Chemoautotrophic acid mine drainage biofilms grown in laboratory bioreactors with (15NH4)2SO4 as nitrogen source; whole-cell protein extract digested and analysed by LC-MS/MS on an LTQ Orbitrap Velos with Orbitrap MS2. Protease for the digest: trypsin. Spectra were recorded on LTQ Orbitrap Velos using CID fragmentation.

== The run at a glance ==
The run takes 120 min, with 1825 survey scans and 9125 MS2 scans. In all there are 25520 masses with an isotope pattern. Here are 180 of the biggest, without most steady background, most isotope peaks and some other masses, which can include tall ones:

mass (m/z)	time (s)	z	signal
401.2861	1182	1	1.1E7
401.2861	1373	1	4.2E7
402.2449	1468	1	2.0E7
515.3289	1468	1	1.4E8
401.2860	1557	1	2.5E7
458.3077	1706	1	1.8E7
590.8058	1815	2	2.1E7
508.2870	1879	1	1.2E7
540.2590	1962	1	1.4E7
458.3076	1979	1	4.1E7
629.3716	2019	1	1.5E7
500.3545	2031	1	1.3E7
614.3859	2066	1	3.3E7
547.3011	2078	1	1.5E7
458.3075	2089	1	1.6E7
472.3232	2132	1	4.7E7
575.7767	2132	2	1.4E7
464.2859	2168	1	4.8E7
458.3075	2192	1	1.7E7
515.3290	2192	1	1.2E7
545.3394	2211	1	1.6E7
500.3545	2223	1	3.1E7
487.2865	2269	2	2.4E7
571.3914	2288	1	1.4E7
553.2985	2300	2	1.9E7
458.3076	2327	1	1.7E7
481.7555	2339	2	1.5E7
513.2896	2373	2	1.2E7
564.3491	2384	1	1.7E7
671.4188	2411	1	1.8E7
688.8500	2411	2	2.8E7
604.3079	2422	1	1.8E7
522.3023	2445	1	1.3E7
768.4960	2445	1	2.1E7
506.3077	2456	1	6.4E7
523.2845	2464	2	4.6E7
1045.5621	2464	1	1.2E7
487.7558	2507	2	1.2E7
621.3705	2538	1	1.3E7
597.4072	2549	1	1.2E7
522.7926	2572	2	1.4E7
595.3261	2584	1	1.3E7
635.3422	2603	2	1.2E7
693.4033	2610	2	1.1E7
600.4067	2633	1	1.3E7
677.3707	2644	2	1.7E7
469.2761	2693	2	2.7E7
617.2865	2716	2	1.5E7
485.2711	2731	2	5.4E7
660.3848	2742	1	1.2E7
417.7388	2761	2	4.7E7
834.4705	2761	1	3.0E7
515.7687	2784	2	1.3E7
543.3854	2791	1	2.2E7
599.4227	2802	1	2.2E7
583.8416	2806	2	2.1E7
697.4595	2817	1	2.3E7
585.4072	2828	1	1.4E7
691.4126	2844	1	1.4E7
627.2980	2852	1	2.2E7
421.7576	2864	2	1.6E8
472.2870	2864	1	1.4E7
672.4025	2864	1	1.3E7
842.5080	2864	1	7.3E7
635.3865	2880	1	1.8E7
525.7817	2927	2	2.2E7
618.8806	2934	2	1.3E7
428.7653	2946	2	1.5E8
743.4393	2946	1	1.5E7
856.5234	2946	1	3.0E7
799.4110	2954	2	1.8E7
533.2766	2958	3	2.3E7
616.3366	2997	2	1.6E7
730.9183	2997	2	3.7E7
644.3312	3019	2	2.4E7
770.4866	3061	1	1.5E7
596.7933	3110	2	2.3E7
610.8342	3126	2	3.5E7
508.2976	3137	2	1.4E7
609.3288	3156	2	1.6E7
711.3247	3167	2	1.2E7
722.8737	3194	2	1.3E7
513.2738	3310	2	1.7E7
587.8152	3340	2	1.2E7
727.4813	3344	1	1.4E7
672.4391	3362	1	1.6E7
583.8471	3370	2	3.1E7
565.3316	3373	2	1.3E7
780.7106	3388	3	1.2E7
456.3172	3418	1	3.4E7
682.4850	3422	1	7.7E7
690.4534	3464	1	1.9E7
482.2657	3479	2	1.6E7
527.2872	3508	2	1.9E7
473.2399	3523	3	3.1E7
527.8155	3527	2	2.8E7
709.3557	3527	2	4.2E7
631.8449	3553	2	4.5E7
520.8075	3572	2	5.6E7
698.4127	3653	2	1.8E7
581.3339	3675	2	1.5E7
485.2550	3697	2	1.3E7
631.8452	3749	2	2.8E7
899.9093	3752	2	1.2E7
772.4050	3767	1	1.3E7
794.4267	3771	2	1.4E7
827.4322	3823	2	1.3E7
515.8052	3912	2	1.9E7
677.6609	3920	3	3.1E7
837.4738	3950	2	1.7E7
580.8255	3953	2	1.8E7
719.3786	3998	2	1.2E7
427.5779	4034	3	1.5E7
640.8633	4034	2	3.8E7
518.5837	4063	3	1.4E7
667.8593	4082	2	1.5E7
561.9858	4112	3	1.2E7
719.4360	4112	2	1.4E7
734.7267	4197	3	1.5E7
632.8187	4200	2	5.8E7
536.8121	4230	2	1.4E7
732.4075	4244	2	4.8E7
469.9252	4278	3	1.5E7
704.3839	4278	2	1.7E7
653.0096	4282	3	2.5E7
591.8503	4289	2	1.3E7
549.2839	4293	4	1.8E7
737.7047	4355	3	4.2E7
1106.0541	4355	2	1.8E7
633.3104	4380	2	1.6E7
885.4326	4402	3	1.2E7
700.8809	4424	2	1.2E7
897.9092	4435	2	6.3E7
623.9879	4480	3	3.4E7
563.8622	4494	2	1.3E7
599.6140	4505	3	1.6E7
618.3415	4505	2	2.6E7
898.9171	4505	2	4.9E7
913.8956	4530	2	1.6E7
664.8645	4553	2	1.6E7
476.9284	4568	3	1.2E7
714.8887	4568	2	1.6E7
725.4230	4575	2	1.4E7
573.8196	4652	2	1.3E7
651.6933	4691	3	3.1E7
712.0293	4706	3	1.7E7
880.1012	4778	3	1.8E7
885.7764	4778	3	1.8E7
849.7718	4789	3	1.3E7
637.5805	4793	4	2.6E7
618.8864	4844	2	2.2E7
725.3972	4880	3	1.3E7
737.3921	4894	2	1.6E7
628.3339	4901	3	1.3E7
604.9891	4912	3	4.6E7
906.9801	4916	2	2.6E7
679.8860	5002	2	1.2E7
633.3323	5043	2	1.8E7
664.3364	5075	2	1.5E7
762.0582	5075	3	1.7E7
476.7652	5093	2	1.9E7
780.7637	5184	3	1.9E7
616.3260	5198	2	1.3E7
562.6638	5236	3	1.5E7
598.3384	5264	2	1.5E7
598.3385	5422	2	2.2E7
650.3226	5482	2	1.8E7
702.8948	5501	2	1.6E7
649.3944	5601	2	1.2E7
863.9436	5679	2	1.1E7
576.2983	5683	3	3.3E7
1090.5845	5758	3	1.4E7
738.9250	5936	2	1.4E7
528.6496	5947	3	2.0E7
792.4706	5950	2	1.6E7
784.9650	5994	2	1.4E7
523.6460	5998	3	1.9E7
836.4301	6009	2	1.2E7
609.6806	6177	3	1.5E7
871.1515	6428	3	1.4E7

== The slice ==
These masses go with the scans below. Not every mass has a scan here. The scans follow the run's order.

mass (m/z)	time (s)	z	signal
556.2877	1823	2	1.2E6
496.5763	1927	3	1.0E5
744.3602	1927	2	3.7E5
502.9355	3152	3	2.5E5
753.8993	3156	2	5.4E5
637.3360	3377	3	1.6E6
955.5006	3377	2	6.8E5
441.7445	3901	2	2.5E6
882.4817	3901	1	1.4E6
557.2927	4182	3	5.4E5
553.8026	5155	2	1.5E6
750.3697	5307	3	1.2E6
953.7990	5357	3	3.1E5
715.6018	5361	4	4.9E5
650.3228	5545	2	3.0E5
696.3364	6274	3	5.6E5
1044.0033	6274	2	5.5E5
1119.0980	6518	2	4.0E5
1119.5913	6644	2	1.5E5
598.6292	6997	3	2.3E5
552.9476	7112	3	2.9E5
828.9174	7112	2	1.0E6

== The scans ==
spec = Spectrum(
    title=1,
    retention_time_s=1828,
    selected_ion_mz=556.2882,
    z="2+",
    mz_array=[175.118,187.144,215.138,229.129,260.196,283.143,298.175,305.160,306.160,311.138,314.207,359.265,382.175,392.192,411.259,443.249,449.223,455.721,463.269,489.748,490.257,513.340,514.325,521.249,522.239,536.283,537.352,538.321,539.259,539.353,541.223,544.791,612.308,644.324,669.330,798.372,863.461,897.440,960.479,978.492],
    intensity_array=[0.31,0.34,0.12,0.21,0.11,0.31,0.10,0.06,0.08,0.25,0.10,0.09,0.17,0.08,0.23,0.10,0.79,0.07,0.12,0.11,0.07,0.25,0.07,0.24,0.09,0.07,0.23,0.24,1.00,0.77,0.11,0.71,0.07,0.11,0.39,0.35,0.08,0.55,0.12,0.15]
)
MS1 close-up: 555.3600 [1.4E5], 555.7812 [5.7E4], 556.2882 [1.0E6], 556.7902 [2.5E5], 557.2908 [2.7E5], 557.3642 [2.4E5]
Candidate: TIVEGAGEHAK, fair
Peak labels:
449.22,y9^2+
897.44,y9
669.33,y7
798.37,y8
187.14,a2
215.14,b2
314.21,b3
443.25,b4
612.31,y6

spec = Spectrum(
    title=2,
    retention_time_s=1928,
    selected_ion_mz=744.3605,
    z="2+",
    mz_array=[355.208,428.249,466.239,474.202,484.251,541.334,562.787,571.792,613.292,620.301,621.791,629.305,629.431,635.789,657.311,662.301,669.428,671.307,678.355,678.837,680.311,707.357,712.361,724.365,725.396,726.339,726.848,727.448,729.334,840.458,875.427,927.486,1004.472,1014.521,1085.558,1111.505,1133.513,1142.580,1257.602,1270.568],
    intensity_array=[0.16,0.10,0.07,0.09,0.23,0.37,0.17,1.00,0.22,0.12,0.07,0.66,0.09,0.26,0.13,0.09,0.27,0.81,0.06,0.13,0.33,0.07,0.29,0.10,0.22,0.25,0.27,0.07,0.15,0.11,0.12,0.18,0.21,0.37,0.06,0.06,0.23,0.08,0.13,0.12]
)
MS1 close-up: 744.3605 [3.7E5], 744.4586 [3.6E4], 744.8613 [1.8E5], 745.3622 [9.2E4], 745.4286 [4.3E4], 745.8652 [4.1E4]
Candidate: MVDGASSKVEEHAK, firm
Peak labels:
571.79,y11^2+
671.31,b13^2+
629.31,y12^2+
1014.52,y9
712.36,y6
635.79,b12^2+
484.25,y4
1133.51,b11
613.29,y5
1004.47,b10
927.49,y8
562.79,y11-H2O^2+
355.21,y3
678.84,y13^2+
1257.60,y12
875.43,b9
1270.57,b12
620.30,y12-H2O^2+
840.46,y7
662.30,b13-H2O^2+
474.20,b5
1142.58,y11
466.24,y4-H2O
1085.56,y10

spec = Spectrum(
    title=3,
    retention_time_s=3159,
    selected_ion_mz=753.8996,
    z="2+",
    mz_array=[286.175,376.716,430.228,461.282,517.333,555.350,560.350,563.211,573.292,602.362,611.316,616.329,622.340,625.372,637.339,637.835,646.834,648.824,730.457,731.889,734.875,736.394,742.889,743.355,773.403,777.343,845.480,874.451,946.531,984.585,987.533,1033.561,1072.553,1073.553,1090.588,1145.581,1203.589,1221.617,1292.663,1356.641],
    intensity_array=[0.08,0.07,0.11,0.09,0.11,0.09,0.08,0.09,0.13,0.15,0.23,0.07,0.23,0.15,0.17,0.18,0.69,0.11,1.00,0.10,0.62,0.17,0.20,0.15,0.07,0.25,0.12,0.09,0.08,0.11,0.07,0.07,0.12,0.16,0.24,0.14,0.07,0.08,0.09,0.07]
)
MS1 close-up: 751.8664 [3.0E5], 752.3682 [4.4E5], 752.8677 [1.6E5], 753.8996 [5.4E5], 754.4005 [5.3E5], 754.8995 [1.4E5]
Candidate: TIAMGSTDGLVRGTK, firm
Peak labels:
730.46,y7
646.83,y13^2+
777.34,b8
1090.59,y11
611.32,y12^2+
1073.55,y11-NH3
845.48,y8
1292.66,y13
461.28,y4
946.53,y9
286.18,b3
560.35,y5
1221.62,y12
1033.56,y10

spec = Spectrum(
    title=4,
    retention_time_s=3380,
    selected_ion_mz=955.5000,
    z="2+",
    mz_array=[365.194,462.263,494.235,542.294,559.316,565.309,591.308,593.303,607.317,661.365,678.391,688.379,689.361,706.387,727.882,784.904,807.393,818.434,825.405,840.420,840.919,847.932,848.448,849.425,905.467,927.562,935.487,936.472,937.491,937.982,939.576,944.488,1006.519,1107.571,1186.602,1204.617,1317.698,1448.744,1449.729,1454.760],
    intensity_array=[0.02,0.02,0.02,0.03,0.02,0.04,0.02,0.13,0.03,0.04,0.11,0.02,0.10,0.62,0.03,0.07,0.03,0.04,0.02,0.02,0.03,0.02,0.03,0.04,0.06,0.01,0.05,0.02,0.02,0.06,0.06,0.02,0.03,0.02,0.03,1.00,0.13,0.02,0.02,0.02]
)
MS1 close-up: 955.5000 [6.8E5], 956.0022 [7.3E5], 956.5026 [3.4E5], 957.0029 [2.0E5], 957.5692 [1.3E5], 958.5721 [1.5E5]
Candidate: LVENHLPTTSGGLETVSR, firm
Peak labels:
1204.62,y12
706.39,b6
1317.70,y13
593.30,b5
678.39,a6
689.36,b6-NH3
784.90,y15^2+
905.47,y9
849.43,y16^2+
565.31,a5
818.43,y8
727.88,y14^2+
840.92,y16-NH3^2+
1186.60,y12-H2O
1006.52,y10
462.26,y4
688.38,b6-H2O
840.42,y16-H2O^2+
1448.74,b14
494.24,internal ENHL
591.31,y5
1454.76,y14
1107.57,y11
365.19,internal NHL

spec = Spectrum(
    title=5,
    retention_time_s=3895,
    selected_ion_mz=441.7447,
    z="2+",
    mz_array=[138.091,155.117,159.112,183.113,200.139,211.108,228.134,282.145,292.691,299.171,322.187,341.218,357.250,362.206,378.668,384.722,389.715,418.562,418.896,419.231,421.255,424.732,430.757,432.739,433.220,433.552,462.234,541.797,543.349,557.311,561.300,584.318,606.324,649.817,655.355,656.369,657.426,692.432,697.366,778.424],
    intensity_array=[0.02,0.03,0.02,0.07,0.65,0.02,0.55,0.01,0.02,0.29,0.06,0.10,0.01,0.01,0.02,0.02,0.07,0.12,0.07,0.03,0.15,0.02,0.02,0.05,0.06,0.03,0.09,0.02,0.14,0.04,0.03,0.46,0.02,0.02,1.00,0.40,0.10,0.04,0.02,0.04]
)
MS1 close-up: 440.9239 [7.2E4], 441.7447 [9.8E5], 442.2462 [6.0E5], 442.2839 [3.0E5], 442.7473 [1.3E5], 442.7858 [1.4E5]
Candidate: NLAYVFR, firm
Peak labels:
655.36,y5
200.14,a2
228.13,b2
584.32,y4
299.17,b3
421.26,y3
462.23,b4
322.19,y2
432.74,prec-H2O^2+
561.30,b5
211.11,b2-NH3
384.72,y6^2+
282.15,b3-NH3

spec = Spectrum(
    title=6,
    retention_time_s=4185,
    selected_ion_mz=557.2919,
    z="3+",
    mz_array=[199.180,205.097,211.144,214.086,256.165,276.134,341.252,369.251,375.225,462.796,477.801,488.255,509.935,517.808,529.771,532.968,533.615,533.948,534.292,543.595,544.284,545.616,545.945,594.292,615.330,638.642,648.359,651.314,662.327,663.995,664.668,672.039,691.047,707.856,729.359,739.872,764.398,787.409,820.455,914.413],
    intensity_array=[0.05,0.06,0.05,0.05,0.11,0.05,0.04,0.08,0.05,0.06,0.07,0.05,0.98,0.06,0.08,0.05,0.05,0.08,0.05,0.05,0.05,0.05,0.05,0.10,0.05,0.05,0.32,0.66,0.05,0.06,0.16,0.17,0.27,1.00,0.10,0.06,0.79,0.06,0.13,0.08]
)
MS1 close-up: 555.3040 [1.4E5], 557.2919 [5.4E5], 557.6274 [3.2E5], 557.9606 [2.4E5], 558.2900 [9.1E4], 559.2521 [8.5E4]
Candidate: AAIINEQDLYNHLR, good
Peak labels:
707.86,y11^2+
509.94,y12^3+
764.40,y12^2+
651.31,y10^2+
256.17,b3
594.29,y9^2+
369.25,b4
533.95,y13^3+ iso1
529.77,y8^2+
739.87,b13-NH3^2+
533.62,y13^3+
341.25,a4

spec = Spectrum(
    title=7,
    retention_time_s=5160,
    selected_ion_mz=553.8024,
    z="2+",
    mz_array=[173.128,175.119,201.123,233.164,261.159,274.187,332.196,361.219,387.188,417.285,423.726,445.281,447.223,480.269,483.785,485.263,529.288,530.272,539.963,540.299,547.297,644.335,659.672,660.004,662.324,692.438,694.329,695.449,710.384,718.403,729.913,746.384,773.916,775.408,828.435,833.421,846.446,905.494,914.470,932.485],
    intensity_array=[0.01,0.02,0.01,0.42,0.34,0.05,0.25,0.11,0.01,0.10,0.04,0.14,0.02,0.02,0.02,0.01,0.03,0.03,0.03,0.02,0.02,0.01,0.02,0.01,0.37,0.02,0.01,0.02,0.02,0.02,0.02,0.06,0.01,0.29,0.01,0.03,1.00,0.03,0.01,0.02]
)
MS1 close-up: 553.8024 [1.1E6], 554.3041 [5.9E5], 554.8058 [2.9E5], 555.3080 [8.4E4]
Candidate: FLALN[Deamidated]WSVR, firm
Peak labels:
846.45,y7
233.16,a2
662.32,y5
261.16,b2
775.41,y6
332.20,b3
445.28,b4
361.22,y3
417.29,a4
746.38,b6
274.19,y2
423.73,y7^2+
833.42,b7
530.27,y4-NH3
529.29,y4-H2O
932.49,b8
175.12,y1
480.27,y8^2+
547.30,y4
914.47,b8-H2O
828.44,y7-H2O

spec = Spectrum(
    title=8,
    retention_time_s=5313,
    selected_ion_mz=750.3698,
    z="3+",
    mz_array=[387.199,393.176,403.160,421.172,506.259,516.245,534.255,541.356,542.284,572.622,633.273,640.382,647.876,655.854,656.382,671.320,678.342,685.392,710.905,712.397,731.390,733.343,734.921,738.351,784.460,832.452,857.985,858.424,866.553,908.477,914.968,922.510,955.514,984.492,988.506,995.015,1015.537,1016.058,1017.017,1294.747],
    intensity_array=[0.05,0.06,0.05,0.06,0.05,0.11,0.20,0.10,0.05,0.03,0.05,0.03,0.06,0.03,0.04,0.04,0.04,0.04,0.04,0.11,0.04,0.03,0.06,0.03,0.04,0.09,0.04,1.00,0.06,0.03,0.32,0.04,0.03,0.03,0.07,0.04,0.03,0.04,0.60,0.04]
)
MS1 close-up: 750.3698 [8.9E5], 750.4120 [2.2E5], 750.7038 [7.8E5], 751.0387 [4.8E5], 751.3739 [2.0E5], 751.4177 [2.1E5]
Candidate: SEGFLPVFFQSNHEGAIVDR, tentative
Peak labels:
858.42,y15^2+
1017.02,y18^2+
914.97,y16^2+
534.26,b5
516.25,b5-H2O
988.51,y17^2+
421.17,b4
393.18,a4
403.16,b4-H2O
506.26,a5
678.34,y18^3+

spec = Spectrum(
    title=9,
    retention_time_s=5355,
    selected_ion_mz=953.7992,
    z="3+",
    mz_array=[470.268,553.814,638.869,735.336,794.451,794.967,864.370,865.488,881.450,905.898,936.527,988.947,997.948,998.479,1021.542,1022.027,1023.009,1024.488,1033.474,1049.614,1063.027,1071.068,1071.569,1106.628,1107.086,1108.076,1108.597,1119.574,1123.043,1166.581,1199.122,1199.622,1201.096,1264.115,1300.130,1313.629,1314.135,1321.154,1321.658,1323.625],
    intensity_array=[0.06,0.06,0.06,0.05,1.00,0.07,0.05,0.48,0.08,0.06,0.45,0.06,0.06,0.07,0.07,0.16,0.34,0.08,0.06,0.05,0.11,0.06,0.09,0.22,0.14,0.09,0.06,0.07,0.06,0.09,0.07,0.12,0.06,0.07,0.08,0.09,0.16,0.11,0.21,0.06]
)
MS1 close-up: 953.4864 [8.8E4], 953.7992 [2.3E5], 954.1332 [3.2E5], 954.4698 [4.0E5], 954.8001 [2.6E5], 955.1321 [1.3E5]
Candidate: FLDDMIETMKDEDGLGLAAPQVHVSK, firm
Peak labels:
794.45,y7
865.49,y8
936.53,y9
1106.63,y11
1314.14,b24^2+ iso1
1063.03,y20^2+
1313.63,b24^2+
1024.49,b19-H2O^2+
1300.13,y24^2+
1119.57,y21^2+
1264.12,b23^2+
638.87,y13^2+
988.95,b18-H2O^2+
905.90,b16^2+
997.95,b18^2+
1033.47,b19^2+
553.81,y11^2+
470.27,y4
735.34,b6
864.37,b7
1049.61,y10

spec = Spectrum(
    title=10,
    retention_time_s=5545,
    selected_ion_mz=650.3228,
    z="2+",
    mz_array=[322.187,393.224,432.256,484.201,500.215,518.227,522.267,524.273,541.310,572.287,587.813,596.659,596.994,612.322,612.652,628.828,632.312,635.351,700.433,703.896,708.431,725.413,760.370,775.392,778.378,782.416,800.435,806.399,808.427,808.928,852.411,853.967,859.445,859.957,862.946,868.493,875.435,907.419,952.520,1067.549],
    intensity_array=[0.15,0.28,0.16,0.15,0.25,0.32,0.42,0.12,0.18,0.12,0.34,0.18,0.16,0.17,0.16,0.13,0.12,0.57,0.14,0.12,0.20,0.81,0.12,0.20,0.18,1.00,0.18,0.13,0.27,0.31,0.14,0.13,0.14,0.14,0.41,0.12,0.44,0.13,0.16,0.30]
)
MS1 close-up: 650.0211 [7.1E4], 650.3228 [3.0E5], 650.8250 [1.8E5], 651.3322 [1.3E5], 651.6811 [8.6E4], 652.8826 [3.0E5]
Candidate: MTDGLFLEAFR, firm
Peak labels:
782.42,y6
635.35,y5
522.27,y4
518.23,b5
1067.55,y9
393.22,y3
500.22,b5-H2O
778.38,b7
952.52,y8
322.19,y2
907.42,b8
760.37,b7-H2O

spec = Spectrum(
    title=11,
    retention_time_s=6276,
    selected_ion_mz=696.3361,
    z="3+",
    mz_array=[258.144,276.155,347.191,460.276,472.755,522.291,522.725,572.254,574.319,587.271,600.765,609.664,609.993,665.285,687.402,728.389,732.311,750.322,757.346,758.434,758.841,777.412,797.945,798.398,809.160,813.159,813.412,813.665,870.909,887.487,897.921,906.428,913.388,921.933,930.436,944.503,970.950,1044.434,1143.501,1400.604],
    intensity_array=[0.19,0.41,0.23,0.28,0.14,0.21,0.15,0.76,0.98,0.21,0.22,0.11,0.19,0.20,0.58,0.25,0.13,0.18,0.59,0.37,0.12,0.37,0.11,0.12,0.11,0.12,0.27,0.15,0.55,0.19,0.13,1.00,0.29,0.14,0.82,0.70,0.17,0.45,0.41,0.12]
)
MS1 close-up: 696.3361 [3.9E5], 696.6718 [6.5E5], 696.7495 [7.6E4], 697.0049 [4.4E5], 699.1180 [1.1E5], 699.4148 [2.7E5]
Candidate: NIEETYYMVGEALNLAEK, firm
Peak labels:
574.32,y5
930.44,y16^2+
944.50,y9
687.40,y6
1044.43,b8
1143.50,b9
276.16,y2
758.43,y7
913.39,b7
460.28,y4
347.19,y3
522.29,y10^2+
587.27,b5
258.14,y2-H2O
887.49,y8
750.32,b6
921.93,y16-NH3^2+
472.76,y9^2+
732.31,b6-H2O
1400.60,b12

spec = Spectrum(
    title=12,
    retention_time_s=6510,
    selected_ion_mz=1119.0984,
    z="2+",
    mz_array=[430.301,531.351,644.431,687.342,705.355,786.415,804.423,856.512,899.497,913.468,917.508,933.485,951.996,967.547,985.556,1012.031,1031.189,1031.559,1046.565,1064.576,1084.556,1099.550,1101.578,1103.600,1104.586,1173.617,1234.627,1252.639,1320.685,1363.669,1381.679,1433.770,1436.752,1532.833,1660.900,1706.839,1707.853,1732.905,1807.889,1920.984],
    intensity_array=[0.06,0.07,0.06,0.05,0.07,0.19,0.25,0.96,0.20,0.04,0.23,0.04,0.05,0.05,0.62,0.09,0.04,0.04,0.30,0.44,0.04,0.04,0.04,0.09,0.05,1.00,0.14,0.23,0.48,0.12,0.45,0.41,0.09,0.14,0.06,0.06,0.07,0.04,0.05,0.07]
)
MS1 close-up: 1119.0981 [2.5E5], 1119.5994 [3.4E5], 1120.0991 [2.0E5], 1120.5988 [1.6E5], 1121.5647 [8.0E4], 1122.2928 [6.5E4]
Candidate: LTYGAAQVLFGMEPDLTLLGK, firm
Peak labels:
1173.62,y11
856.51,y8
985.56,y9
1320.69,y12
1381.68,b13
1064.58,b10
1433.77,y13
1046.57,b10-H2O
804.42,b8
917.51,b9
1252.64,b12
899.50,b9-H2O
786.42,b8-H2O
1532.83,y14
1234.63,b12-H2O
1363.67,b13-H2O
1012.03,y19^2+
705.36,b7
1920.98,b18
1707.85,b16 iso1
531.35,y5
644.43,y6
1660.90,y15
430.30,y4
1706.84,b16
1807.89,b17
687.34,b7-H2O
967.55,y9-H2O

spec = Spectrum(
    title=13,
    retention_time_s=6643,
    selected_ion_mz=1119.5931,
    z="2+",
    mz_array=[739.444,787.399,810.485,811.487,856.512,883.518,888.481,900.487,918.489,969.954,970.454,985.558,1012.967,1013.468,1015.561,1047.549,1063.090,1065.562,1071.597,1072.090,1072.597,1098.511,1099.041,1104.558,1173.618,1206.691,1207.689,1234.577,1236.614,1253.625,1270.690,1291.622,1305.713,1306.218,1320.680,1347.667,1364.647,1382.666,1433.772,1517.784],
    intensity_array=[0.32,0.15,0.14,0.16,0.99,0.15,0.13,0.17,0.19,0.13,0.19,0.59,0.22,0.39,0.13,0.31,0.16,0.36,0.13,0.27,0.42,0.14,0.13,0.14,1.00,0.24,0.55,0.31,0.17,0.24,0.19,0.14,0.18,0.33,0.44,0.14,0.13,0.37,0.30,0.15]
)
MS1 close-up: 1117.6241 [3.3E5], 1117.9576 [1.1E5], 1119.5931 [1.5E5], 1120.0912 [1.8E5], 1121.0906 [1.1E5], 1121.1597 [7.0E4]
Compared with scan 12, the neutral mass is about 0.99 Da heavier. The peaks in common include that scan's y8, y9, y11, y12 and y13. Moved by the same mass: scan 12's b9 to 918.49, b10 to 1065.56, b12 to 1253.63, b13 to 1382.67.
Candidate: LTYGAAQ[Deamidated]VLFGMEPDLTLLGK, good
Peak labels:
1173.62,y11
856.51,y8
985.56,y9
1320.68,y12
1382.67,b13
1065.56,b10
1047.55,b10-H2O
1433.77,y13
1253.63,b12
918.49,b9
900.49,b9-H2O
787.40,b8-H2O
1364.65,b13-H2O

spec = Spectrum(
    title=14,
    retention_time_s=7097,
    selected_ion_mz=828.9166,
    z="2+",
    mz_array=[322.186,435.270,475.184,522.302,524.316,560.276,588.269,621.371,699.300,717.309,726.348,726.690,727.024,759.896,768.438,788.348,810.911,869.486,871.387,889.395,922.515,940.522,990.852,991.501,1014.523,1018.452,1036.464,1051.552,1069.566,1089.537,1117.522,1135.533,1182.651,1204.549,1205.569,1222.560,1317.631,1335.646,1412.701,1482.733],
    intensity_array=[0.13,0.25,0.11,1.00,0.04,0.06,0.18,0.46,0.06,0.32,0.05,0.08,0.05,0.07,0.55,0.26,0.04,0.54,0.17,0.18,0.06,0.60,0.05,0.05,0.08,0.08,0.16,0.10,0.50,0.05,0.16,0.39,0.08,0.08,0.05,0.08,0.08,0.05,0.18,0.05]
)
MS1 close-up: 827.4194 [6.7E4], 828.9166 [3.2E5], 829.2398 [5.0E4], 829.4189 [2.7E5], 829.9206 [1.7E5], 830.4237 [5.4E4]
Candidate: IMDDLEATFVSLFR, firm
Peak labels:
522.30,y4
940.52,y8
768.44,y6
869.49,y7
1069.57,y9
621.37,y5
1135.53,b10
717.31,b6
788.35,b7
435.27,y3
588.27,b5
1412.70,y12
889.40,b8
871.39,b8-H2O
1036.46,b9
1117.52,b10-H2O
322.19,y2
475.18,b4
1051.55,y9-H2O
1018.45,b9-H2O
1204.55,b11-H2O
1317.63,b12-H2O
1182.65,y10
1222.56,b11
922.52,y8-H2O
560.28,a5
699.30,b6-H2O
1335.65,b12

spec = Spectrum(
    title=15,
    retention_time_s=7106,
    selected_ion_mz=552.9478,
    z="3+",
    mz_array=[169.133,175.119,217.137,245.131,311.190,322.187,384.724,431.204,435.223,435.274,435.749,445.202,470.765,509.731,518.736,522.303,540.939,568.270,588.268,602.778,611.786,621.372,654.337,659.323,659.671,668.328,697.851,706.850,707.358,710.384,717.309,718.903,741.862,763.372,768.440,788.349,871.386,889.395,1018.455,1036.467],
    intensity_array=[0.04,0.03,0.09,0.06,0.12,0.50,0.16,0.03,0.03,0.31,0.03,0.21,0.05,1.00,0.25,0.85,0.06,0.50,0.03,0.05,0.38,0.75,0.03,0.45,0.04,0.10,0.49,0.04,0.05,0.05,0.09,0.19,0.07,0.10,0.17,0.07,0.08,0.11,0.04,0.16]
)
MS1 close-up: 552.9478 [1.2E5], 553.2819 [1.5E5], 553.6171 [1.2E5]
Same neutral mass as scan 14, in a different charge state and at about the same time. The peaks in common include that scan's b7, b8, b9, y2, y3, y4, y5 and y6.
Candidate: IMDDLEATFVSLFR, firm
Peak labels:
522.30,y4
621.37,y5
322.19,y2
697.85,y12-H2O^2+
435.27,y3
768.44,y6
1036.47,b9
384.72,y6^2+
311.19,y5^2+
889.40,b8
763.37,y13-H2O^2+
717.31,b6
217.14,a2
871.39,b8-H2O
788.35,b7
245.13,b2
470.77,y8^2+
707.36,y12^2+ iso1
706.85,y12^2+
1018.46,b9-H2O
175.12,y1
588.27,b5
435.22,internal TFVS

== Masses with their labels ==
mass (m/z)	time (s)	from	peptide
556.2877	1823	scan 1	TIVEGAGEHAK (uncertain)
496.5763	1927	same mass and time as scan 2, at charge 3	MVDGASSKVEEHAK
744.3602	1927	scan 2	MVDGASSKVEEHAK
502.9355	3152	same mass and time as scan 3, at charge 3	TIAMGSTDGLVRGTK
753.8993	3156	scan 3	TIAMGSTDGLVRGTK
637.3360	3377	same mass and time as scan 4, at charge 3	LVENHLPTTSGGLETVSR
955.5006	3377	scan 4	LVENHLPTTSGGLETVSR
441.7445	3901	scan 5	NLAYVFR
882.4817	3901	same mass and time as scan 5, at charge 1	NLAYVFR
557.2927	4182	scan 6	AAIINEQDLYNHLR
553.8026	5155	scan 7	FLALN[Deamidated]WSVR
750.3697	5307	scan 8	SEGFLPVFFQSNHEGAIVDR (uncertain)
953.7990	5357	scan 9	FLDDMIETMKDEDGLGLAAPQVHVSK
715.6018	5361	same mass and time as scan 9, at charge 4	FLDDMIETMKDEDGLGLAAPQVHVSK
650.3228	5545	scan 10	MTDGLFLEAFR
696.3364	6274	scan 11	NIEETYYMVGEALNLAEK
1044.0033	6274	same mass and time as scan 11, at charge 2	NIEETYYMVGEALNLAEK
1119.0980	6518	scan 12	LTYGAAQVLFGMEPDLTLLGK
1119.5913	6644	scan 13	LTYGAAQ[Deamidated]VLFGMEPDLTLLGK
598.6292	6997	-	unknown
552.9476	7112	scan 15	IMDDLEATFVSLFR
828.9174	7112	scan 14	IMDDLEATFVSLFR